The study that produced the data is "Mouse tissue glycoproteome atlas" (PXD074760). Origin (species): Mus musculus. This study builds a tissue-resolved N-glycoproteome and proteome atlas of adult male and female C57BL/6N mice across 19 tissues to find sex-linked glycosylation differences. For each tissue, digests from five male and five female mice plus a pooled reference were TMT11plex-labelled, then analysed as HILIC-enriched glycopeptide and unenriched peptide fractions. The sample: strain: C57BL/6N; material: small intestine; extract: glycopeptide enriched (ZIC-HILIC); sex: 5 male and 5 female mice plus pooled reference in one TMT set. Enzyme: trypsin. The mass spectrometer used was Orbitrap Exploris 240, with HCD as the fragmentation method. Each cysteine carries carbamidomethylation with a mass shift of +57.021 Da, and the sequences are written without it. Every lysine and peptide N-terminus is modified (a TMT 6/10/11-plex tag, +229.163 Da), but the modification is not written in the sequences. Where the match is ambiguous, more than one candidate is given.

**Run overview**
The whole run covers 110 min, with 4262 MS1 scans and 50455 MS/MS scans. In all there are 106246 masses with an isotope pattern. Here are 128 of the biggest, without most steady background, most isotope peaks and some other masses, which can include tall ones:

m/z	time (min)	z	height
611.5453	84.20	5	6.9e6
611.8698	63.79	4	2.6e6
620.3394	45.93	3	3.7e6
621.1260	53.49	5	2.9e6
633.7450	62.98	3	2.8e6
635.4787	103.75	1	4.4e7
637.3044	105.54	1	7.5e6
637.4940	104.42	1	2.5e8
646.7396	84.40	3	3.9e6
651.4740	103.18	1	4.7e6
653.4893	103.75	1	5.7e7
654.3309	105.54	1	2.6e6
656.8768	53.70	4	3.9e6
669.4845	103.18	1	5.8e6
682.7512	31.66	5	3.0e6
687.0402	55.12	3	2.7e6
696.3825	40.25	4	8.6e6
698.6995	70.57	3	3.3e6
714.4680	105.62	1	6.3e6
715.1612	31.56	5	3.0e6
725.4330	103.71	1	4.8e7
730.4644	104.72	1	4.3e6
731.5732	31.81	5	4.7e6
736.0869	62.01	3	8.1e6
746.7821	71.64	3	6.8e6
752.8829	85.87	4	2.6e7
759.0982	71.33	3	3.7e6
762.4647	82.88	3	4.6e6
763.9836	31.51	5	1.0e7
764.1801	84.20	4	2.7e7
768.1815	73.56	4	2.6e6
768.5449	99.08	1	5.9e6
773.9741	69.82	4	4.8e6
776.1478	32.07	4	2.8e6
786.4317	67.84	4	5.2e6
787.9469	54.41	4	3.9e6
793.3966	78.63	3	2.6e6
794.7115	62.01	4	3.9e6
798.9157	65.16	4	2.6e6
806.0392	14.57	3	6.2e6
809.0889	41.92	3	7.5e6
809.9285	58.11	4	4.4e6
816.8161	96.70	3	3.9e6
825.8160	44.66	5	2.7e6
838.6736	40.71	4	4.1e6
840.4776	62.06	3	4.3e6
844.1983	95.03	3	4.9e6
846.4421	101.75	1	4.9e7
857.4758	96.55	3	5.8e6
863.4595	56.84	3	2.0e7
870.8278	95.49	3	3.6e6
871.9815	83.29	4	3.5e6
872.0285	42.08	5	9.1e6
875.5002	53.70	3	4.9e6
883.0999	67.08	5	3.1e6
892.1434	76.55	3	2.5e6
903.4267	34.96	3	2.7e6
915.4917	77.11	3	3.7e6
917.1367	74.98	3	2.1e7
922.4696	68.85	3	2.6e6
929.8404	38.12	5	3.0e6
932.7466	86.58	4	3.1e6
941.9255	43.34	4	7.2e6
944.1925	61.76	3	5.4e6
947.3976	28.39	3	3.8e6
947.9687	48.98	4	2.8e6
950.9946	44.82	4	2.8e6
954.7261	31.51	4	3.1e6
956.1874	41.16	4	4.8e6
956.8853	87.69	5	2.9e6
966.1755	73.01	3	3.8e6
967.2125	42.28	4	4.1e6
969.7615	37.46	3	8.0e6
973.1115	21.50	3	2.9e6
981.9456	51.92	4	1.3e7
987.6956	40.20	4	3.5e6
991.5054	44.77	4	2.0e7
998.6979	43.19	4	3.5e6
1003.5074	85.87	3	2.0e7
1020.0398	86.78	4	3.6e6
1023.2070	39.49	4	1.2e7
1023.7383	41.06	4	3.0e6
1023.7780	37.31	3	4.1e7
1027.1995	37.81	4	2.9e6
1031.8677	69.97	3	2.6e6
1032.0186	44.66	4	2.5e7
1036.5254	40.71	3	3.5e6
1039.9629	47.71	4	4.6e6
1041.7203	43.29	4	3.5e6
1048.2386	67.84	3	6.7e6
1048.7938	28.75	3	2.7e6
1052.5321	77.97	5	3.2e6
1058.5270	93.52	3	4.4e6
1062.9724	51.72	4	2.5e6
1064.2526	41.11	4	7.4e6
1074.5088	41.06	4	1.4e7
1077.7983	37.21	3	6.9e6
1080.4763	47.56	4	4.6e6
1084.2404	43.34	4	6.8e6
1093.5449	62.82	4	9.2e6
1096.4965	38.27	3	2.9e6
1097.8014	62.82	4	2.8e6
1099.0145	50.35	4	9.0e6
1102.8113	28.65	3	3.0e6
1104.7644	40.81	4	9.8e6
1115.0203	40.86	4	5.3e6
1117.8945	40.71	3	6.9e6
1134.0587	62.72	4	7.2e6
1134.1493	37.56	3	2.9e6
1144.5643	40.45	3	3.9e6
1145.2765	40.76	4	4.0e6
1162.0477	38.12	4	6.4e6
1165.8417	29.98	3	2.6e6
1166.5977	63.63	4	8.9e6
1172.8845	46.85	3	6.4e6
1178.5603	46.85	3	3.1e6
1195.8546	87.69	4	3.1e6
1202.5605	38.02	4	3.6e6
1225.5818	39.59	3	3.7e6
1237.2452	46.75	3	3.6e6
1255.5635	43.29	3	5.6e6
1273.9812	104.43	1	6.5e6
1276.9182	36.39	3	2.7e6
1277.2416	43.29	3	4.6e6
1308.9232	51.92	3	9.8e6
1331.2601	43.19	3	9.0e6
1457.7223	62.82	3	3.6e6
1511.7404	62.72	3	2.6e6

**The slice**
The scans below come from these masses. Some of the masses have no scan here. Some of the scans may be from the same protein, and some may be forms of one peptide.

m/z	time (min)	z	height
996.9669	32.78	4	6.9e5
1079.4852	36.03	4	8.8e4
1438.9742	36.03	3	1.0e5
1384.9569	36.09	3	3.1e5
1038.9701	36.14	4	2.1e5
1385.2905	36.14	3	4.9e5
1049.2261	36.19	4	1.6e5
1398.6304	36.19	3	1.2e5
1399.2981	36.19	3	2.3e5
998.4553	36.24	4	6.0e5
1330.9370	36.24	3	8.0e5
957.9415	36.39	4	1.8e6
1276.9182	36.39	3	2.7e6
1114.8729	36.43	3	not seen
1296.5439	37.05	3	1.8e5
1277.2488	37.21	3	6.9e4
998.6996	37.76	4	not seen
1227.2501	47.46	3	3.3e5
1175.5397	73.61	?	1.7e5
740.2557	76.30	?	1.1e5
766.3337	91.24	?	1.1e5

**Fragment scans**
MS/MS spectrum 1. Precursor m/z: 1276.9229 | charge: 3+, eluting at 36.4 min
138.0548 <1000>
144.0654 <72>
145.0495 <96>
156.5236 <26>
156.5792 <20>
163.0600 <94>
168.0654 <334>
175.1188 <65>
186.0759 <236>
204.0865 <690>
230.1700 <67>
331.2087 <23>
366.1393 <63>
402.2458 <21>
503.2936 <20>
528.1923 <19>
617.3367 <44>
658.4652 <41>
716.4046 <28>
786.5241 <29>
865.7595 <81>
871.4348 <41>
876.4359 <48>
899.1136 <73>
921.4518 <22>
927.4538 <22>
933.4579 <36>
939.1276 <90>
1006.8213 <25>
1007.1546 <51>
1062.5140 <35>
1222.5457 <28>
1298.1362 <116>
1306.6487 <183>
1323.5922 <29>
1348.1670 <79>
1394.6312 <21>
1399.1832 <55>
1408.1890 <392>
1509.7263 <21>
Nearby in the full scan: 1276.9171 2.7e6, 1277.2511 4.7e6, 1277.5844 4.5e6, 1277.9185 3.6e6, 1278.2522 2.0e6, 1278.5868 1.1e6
Matched peaks: 138.0548 -> oxonium HexNAc fragment; 204.0865 -> oxonium HexNAc; 1408.1890 -> Y1++; 168.0654 -> oxonium HexNAc-2H2O; 186.0759 -> oxonium HexNAc-H2O; 1306.6487 -> Y0++; 939.1276 -> Y1+++; 144.0654 -> oxonium HexNAc fragment; 230.1700 -> intact tag; 175.1188 -> y1; 366.1393 -> oxonium HexHexNAc; 1007.1546 -> Y2+++ iso1; 876.4359 -> y8; 617.3367 -> y6; 658.4652 -> b2; 871.4348 -> Y0+++; 1062.5140 -> y9; 1323.5922 -> y11; 786.5241 -> b3; 1222.5457 -> y10; 716.4046 -> y7; 1006.8213 -> Y2+++; 331.2087 -> y3; 402.2458 -> y4; 1394.6312 -> y12; 1509.7263 -> Y2++; 503.2936 -> y5; 528.1923 -> oxonium Hex2HexNAc
Shortlist:
1. AKQCNGTATCWCVNTAGVR carrying about 1216 Da of N-glycan of unsettled composition (90%)

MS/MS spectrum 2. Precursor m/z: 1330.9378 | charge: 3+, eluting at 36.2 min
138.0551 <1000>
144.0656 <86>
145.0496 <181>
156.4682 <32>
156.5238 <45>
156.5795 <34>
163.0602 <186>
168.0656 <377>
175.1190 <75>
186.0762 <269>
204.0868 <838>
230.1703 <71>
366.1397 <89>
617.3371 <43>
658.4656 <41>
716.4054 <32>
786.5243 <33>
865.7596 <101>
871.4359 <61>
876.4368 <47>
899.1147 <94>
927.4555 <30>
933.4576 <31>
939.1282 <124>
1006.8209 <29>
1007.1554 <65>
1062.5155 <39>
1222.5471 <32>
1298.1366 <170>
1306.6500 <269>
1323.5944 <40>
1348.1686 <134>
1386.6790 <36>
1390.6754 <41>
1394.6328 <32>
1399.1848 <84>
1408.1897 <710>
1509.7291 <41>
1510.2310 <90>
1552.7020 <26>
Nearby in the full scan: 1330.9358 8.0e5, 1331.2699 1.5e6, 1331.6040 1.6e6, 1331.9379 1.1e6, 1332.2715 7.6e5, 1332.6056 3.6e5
Matched peaks: 138.0551 -> oxonium HexNAc fragment; 204.0868 -> oxonium HexNAc; 1408.1897 -> Y1++; 168.0656 -> oxonium HexNAc-2H2O; 186.0762 -> oxonium HexNAc-H2O; 1306.6500 -> Y0++; 939.1282 -> Y1+++; 1510.2310 -> Y2++ iso1; 366.1397 -> oxonium HexHexNAc; 144.0656 -> oxonium HexNAc fragment; 175.1190 -> y1; 230.1703 -> intact tag; 1007.1554 -> Y2+++ iso1; 871.4359 -> Y0+++; 876.4368 -> y8; 617.3371 -> y6; 1509.7291 -> Y2++; 658.4656 -> b2; 1323.5944 -> y11; 1062.5155 -> y9; 786.5243 -> b3; 1222.5471 -> y10; 716.4054 -> y7; 1394.6328 -> y12; 1006.8209 -> Y2+++; 1552.7020 -> y14
Shortlist:
1. AKQCNGTATCWCVNTAGVR with an N-glycan of about 1379 Da, composition not settled (90%)

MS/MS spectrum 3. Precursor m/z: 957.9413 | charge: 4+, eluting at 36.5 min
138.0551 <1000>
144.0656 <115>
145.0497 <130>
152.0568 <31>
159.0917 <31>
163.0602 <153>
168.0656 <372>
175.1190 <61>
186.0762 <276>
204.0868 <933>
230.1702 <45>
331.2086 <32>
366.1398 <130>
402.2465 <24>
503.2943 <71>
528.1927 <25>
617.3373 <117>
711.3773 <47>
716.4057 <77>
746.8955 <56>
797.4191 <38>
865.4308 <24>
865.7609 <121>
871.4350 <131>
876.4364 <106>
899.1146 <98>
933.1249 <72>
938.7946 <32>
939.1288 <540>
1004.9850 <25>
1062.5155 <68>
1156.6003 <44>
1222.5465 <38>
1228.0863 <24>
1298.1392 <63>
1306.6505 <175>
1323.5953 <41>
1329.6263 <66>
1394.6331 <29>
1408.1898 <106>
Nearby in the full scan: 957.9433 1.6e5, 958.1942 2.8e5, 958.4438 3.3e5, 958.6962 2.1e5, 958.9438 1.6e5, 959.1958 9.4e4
Matched peaks: 138.0551 -> oxonium HexNAc fragment; 204.0868 -> oxonium HexNAc; 939.1288 -> Y1+++; 168.0656 -> oxonium HexNAc-2H2O; 186.0762 -> oxonium HexNAc-H2O; 1306.6505 -> Y0++; 871.4350 -> Y0+++; 366.1398 -> oxonium HexHexNAc; 617.3373 -> y6; 144.0656 -> oxonium HexNAc fragment; 876.4364 -> y8; 1408.1898 -> Y1++; 716.4057 -> y7; 503.2943 -> y5; 1062.5155 -> y9; 175.1190 -> y1; 230.1702 -> intact tag; 1323.5953 -> y11; 1222.5465 -> y10; 331.2086 -> y3; 159.0917 -> immonium W; 1394.6331 -> y12; 528.1927 -> oxonium Hex2HexNAc; 402.2465 -> y4
Shortlist:
1. AKQCNGTATCWCVNTAGVR with an N-glycan of about 1216 Da, composition not settled (90%)

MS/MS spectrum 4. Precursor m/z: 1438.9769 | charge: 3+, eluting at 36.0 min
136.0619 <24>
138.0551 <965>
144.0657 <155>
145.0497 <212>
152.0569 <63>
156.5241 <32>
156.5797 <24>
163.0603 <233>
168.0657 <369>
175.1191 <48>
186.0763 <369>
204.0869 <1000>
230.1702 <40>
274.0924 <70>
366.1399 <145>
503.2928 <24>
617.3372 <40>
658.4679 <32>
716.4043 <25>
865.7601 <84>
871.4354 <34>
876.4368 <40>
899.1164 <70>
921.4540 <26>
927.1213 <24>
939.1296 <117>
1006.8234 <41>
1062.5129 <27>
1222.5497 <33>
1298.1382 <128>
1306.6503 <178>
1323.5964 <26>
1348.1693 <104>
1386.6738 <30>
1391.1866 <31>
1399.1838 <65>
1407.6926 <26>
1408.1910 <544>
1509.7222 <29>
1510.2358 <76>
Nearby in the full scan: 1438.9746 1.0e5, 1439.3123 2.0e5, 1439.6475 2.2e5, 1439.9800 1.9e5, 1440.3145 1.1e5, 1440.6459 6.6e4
Matched peaks: 204.0869 -> oxonium HexNAc; 138.0551 -> oxonium HexNAc fragment; 1408.1910 -> Y1++; 168.0657 -> oxonium HexNAc-2H2O; 186.0763 -> oxonium HexNAc-H2O; 1306.6503 -> Y0++; 144.0657 -> oxonium HexNAc fragment; 366.1399 -> oxonium HexHexNAc; 939.1296 -> Y1+++; 1510.2358 -> Y2++ iso1; 175.1191 -> y1; 1006.8234 -> Y2+++; 230.1702 -> intact tag; 617.3372 -> y6; 876.4368 -> y8; 871.4354 -> Y0+++; 1222.5497 -> y10; 658.4679 -> b2; 1509.7222 -> Y2++; 1062.5129 -> y9; 1323.5964 -> y11; 716.4043 -> y7; 503.2928 -> y5
Shortlist:
1. AKQCNGTATCWCVNTAGVR plus an N-glycan near 1703 Da; its composition is open (90%)

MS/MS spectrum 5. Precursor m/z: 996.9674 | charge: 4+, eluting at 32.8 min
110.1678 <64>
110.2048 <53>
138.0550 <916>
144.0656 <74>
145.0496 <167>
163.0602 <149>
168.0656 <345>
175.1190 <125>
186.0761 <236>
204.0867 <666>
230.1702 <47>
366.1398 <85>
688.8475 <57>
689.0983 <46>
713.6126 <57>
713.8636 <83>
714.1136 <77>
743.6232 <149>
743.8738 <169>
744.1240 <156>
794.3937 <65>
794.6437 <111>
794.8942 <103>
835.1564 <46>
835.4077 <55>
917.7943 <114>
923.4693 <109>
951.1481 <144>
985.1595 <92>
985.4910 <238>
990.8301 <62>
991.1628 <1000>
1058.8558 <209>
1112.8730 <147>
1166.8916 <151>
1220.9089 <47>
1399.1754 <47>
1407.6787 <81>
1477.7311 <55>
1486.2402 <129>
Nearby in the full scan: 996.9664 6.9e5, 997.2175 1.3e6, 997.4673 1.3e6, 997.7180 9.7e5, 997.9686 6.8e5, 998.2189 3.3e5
Matched peaks: none
Shortlist: none found

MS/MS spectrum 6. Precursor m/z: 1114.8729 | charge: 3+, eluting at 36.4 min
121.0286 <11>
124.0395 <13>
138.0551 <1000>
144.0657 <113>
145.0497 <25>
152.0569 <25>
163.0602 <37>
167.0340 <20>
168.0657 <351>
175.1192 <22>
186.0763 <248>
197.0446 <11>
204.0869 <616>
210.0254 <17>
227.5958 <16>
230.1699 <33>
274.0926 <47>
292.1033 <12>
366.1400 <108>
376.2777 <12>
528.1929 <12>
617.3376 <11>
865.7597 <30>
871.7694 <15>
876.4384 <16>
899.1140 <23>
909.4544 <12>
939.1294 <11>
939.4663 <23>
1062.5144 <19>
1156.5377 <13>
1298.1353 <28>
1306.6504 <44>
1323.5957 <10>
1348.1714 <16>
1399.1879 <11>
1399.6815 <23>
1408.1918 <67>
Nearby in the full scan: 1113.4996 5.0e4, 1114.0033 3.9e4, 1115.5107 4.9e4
Matched peaks: 138.0551 -> oxonium HexNAc fragment; 204.0869 -> oxonium HexNAc; 168.0657 -> oxonium HexNAc-2H2O; 186.0763 -> oxonium HexNAc-H2O; 144.0657 -> oxonium HexNAc fragment; 366.1400 -> oxonium HexHexNAc; 1408.1918 -> Y1++; 1306.6504 -> Y0++; 230.1699 -> intact tag; 939.4663 -> Y1+++ iso1; 175.1192 -> y1; 1062.5144 -> y9; 876.4384 -> y8; 528.1929 -> oxonium Hex2HexNAc; 617.3376 -> y6; 939.1294 -> Y1+++; 1323.5957 -> y11
Shortlist:
1. AKQCNGTATCWCVNTAGVR with an N-glycan of about 730 Da, composition not settled (90%)

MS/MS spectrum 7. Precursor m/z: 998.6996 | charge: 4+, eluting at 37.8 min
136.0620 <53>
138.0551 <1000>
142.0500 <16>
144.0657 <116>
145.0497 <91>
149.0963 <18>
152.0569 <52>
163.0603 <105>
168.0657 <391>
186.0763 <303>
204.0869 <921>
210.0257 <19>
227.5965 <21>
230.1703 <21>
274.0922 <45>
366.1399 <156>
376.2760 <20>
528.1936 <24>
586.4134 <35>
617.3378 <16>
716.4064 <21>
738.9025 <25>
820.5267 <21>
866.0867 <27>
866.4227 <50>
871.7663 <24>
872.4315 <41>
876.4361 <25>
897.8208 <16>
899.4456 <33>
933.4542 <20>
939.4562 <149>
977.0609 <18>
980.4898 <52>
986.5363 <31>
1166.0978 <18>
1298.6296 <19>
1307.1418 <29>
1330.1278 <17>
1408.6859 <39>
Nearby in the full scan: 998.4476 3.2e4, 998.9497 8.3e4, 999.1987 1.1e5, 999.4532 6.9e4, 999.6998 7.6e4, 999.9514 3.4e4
Matched peaks: none
Shortlist: not identified

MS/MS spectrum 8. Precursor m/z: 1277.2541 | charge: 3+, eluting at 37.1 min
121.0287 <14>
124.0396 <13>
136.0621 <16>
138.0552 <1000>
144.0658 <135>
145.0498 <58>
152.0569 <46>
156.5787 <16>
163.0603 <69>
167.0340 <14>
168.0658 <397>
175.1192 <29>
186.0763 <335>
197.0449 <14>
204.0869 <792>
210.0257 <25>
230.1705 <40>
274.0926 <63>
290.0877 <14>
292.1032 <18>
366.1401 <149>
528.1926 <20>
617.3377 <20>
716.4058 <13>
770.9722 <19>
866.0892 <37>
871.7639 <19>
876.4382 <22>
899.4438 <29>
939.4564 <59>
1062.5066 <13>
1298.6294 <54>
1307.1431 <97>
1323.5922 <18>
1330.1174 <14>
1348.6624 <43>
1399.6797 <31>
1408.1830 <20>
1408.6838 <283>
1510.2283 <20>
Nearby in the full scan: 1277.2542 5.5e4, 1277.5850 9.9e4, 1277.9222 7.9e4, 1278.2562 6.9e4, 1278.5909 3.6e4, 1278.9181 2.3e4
Matched peaks: none
Shortlist: no peptide assigned

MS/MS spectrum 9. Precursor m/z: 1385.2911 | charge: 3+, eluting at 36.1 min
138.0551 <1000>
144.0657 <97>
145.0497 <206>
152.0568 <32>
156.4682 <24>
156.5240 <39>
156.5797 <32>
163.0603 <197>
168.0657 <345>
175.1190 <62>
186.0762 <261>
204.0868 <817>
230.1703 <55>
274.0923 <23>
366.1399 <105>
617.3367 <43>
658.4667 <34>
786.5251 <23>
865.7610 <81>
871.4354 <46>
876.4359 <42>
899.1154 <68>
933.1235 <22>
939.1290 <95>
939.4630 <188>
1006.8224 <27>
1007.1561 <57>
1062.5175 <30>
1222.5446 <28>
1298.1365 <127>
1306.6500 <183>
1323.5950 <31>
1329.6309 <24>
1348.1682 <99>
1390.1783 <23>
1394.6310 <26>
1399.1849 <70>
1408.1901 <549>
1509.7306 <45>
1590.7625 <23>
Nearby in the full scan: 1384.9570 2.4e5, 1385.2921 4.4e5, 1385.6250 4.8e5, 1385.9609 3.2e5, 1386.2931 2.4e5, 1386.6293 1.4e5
Matched peaks: 138.0551 -> oxonium HexNAc fragment; 204.0868 -> oxonium HexNAc; 1408.1901 -> Y1++; 168.0657 -> oxonium HexNAc-2H2O; 186.0762 -> oxonium HexNAc-H2O; 939.4630 -> Y1+++ iso1; 1306.6500 -> Y0++; 366.1399 -> oxonium HexHexNAc; 144.0657 -> oxonium HexNAc fragment; 939.1290 -> Y1+++; 175.1190 -> y1; 1007.1561 -> Y2+++ iso1; 230.1703 -> intact tag; 871.4354 -> Y0+++; 1509.7306 -> Y2++; 617.3367 -> y6; 876.4359 -> y8; 658.4667 -> b2; 1323.5950 -> y11; 1062.5175 -> y9; 1222.5446 -> y10; 1006.8224 -> Y2+++; 1394.6310 -> y12; 1590.7625 -> Y3++; 786.5251 -> b3
Shortlist:
1. AKQCNGTATCWCVNTAGVR, glycosylated (about 1541 Da of glycan, composition uncertain), taking the precursor as the M+1 isotope peak (90%)

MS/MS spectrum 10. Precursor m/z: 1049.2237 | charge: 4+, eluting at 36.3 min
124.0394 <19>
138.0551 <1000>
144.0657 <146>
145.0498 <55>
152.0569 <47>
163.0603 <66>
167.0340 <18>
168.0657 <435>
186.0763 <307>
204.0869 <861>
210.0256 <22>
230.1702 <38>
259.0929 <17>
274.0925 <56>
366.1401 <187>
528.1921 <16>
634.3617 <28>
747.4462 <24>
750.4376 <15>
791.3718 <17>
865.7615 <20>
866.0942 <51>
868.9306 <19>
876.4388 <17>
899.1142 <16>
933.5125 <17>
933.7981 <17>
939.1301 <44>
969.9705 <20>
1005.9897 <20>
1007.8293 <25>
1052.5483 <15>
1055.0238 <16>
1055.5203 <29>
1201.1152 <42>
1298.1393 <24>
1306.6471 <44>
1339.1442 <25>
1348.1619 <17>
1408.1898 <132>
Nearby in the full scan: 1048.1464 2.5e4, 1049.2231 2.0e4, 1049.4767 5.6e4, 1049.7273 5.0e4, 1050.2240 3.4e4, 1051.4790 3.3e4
Matched peaks: none
Shortlist: none found

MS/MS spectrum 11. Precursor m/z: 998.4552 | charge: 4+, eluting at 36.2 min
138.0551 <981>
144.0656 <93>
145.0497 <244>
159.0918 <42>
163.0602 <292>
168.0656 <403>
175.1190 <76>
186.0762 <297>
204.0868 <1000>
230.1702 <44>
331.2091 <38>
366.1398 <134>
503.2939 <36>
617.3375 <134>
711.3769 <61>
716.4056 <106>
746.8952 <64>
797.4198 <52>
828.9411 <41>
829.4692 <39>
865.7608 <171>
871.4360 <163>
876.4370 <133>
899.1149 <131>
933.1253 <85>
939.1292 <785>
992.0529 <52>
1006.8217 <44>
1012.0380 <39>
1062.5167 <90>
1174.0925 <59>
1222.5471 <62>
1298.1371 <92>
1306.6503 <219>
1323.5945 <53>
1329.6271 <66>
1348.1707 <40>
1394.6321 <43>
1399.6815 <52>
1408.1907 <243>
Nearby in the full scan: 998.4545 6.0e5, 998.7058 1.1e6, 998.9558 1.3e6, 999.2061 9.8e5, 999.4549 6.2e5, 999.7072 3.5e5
Matched peaks: 204.0868 -> oxonium HexNAc; 138.0551 -> oxonium HexNAc fragment; 939.1292 -> Y1+++; 168.0656 -> oxonium HexNAc-2H2O; 186.0762 -> oxonium HexNAc-H2O; 1408.1907 -> Y1++; 1306.6503 -> Y0++; 871.4360 -> Y0+++; 617.3375 -> y6; 366.1398 -> oxonium HexHexNAc; 876.4370 -> y8; 716.4056 -> y7; 144.0656 -> oxonium HexNAc fragment; 1062.5167 -> y9; 175.1190 -> y1; 1222.5471 -> y10; 1323.5945 -> y11; 230.1702 -> intact tag; 1006.8217 -> Y2+++; 1394.6321 -> y12; 159.0918 -> immonium W; 331.2091 -> y3; 503.2939 -> y5
Shortlist:
1. AKQCNGTATCWCVNTAGVR carrying about 1379 Da of N-glycan of unsettled composition (90%)

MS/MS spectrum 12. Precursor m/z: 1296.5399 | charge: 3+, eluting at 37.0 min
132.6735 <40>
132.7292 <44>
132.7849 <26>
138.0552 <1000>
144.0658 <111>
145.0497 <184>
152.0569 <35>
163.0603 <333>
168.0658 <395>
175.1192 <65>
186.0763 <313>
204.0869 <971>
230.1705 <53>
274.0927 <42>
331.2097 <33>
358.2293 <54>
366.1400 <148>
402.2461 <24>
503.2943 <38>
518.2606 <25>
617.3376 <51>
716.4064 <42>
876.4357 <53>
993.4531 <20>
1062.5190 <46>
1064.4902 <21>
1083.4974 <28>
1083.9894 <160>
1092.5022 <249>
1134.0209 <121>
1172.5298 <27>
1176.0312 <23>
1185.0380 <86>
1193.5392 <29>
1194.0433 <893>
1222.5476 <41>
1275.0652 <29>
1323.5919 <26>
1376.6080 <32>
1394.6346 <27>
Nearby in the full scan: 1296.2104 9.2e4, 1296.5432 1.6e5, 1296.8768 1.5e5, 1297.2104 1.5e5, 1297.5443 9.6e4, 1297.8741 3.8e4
Matched peaks: 138.0552 -> oxonium HexNAc fragment; 204.0869 -> oxonium HexNAc; 1194.0433 -> Y1++; 168.0658 -> oxonium HexNAc-2H2O; 186.0763 -> oxonium HexNAc-H2O; 1092.5022 -> Y0++; 366.1400 -> oxonium HexHexNAc; 144.0658 -> oxonium HexNAc fragment; 175.1192 -> y1; 358.2293 -> b1; 876.4357 -> y8; 230.1705 -> intact tag; 617.3376 -> y6; 1062.5190 -> y9; 716.4064 -> y7; 1222.5476 -> y10; 503.2943 -> y5; 331.2097 -> y3; 1394.6346 -> y12; 1323.5919 -> y11; 518.2606 -> b2; 402.2461 -> y4
Shortlist:
1. QCN[Glycan:HexNAc2Hex8]GTATCWCVNTAGVR as its M+1 isotope (90%)

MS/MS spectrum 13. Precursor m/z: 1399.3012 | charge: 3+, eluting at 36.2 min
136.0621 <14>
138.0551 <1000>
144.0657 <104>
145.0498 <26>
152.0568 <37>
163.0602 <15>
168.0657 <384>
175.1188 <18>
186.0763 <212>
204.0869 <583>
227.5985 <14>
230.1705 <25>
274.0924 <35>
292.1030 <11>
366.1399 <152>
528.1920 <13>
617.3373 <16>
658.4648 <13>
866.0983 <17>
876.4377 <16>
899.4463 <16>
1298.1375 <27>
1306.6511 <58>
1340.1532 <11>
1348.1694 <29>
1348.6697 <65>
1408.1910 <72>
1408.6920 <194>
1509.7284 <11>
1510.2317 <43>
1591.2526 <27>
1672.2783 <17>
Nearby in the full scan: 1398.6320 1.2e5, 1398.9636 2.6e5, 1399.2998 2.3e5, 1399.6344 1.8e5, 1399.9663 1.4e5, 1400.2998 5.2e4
Matched peaks: 138.0551 -> oxonium HexNAc fragment; 204.0869 -> oxonium HexNAc; 168.0657 -> oxonium HexNAc-2H2O; 186.0763 -> oxonium HexNAc-H2O; 1408.6920 -> Y1++ iso1; 366.1399 -> oxonium HexHexNAc; 144.0657 -> oxonium HexNAc fragment; 1408.1910 -> Y1++; 1306.6511 -> Y0++; 230.1705 -> intact tag; 175.1188 -> y1; 617.3373 -> y6; 876.4377 -> y8; 658.4648 -> b2; 528.1920 -> oxonium Hex2HexNAc; 1509.7284 -> Y2++
Shortlist:
1. AKQCNGTATCWCVNTAGVR, glycosylated (about 1582 Da of glycan, composition uncertain), taking the precursor as the M+2 isotope peak (90%)

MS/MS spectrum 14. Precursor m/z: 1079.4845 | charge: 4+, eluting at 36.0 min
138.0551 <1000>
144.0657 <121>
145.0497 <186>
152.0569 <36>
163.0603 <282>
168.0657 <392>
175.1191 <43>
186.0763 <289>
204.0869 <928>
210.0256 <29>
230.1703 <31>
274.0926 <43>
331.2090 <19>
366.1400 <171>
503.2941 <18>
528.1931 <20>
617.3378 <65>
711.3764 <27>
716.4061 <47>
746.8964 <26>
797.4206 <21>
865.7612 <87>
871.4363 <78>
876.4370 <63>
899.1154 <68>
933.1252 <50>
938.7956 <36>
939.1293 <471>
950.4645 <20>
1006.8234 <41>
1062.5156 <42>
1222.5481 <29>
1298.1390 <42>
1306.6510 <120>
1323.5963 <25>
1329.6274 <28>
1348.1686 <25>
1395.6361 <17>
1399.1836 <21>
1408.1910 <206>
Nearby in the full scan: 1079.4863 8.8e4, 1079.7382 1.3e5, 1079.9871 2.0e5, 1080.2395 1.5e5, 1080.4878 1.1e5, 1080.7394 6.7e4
Matched peaks: 138.0551 -> oxonium HexNAc fragment; 204.0869 -> oxonium HexNAc; 939.1293 -> Y1+++; 168.0657 -> oxonium HexNAc-2H2O; 186.0763 -> oxonium HexNAc-H2O; 1408.1910 -> Y1++; 366.1400 -> oxonium HexHexNAc; 144.0657 -> oxonium HexNAc fragment; 1306.6510 -> Y0++; 871.4363 -> Y0+++; 617.3378 -> y6; 876.4370 -> y8; 716.4061 -> y7; 175.1191 -> y1; 1062.5156 -> y9; 1006.8234 -> Y2+++; 230.1703 -> intact tag; 1222.5481 -> y10; 1323.5963 -> y11; 528.1931 -> oxonium Hex2HexNAc; 331.2090 -> y3; 503.2941 -> y5
Shortlist:
1. AKQCNGTATCWCVNTAGVR with an N-glycan of about 1703 Da, composition not settled (90%)

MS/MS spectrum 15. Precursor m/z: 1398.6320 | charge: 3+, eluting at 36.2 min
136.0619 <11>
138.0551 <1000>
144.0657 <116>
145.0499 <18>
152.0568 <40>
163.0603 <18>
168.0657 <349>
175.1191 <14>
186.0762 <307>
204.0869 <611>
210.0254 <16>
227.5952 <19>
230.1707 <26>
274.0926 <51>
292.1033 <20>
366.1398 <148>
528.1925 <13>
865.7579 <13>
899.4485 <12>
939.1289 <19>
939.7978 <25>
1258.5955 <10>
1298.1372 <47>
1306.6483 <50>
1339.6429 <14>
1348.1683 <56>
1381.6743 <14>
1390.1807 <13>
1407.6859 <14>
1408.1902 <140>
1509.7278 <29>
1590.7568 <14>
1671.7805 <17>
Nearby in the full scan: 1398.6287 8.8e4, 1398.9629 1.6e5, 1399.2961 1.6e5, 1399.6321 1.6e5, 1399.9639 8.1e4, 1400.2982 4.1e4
Matched peaks: none
Shortlist: no reliable match

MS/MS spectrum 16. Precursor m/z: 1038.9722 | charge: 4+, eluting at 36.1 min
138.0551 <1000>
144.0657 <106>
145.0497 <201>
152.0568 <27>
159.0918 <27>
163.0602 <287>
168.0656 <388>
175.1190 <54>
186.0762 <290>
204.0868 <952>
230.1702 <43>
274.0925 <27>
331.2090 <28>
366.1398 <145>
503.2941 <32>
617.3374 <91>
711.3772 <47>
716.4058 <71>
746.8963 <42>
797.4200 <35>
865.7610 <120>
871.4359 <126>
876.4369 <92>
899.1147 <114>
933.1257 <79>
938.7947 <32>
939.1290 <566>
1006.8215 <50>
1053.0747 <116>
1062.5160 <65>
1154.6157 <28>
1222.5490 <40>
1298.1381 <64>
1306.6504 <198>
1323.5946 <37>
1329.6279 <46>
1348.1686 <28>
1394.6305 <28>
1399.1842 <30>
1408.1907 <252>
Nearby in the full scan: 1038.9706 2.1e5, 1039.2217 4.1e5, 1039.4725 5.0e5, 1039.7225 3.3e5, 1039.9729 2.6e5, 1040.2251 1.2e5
Matched peaks: 138.0551 -> oxonium HexNAc fragment; 204.0868 -> oxonium HexNAc; 939.1290 -> Y1+++; 168.0656 -> oxonium HexNAc-2H2O; 186.0762 -> oxonium HexNAc-H2O; 1408.1907 -> Y1++; 1306.6504 -> Y0++; 366.1398 -> oxonium HexHexNAc; 871.4359 -> Y0+++; 144.0657 -> oxonium HexNAc fragment; 876.4369 -> y8; 617.3374 -> y6; 716.4058 -> y7; 1062.5160 -> y9; 175.1190 -> y1; 1006.8215 -> Y2+++; 230.1702 -> intact tag; 1222.5490 -> y10; 1323.5946 -> y11; 503.2941 -> y5; 1394.6305 -> y12; 331.2090 -> y3; 159.0918 -> immonium W
Shortlist:
1. AKQCNGTATCWCVNTAGVR carrying about 1541 Da of N-glycan of unsettled composition (90%)

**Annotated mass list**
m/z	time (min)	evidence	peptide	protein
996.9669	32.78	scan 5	not assigned	-
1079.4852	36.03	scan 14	AKQCNGTATCWCVNTAGVR carrying about 1703 Da of N-glycan of unsettled composition	Epcam
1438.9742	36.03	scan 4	AKQCNGTATCWCVNTAGVR plus an N-glycan near 1703 Da; its composition is open	Epcam
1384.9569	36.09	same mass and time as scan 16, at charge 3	AKQCNGTATCWCVNTAGVR with an N-glycan of about 1541 Da, composition not settled	Epcam
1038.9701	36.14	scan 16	AKQCNGTATCWCVNTAGVR with an N-glycan of about 1541 Da, composition not settled	Epcam
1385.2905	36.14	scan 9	AKQCNGTATCWCVNTAGVR carrying about 1541 Da of N-glycan of unsettled composition, taking the precursor as the M+1 isotope peak	Epcam
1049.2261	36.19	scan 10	not assigned	-
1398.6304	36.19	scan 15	not assigned	-
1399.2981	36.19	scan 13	AKQCNGTATCWCVNTAGVR plus an N-glycan near 1582 Da; its composition is open, taking the precursor as the M+2 isotope peak	Epcam
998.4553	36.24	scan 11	AKQCNGTATCWCVNTAGVR with an N-glycan of about 1379 Da, composition not settled	Epcam
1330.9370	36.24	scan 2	AKQCNGTATCWCVNTAGVR, glycosylated (about 1379 Da of glycan, composition uncertain)	Epcam
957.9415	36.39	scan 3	AKQCNGTATCWCVNTAGVR, glycosylated (about 1216 Da of glycan, composition uncertain)	Epcam
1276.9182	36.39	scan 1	AKQCNGTATCWCVNTAGVR plus an N-glycan near 1216 Da; its composition is open	Epcam
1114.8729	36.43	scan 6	AKQCNGTATCWCVNTAGVR plus an N-glycan near 730 Da; its composition is open	Epcam
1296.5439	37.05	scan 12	QCN[Glycan:HexNAc2Hex8]GTATCWCVNTAGVR as its M+1 isotope	Epcam
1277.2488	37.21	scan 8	not assigned	-
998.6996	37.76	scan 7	not assigned	-
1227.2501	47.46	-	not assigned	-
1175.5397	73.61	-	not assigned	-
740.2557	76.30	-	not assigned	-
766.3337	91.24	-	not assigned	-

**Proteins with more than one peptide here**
- Scans 1, 2, 3, 4, 6, 9, 11, 12, 13, 14 and 16: 2 peptides of Epithelial cell adhesion molecule (Epcam, Q99JW5). These scans cover residues 107-125 of its 315 residues.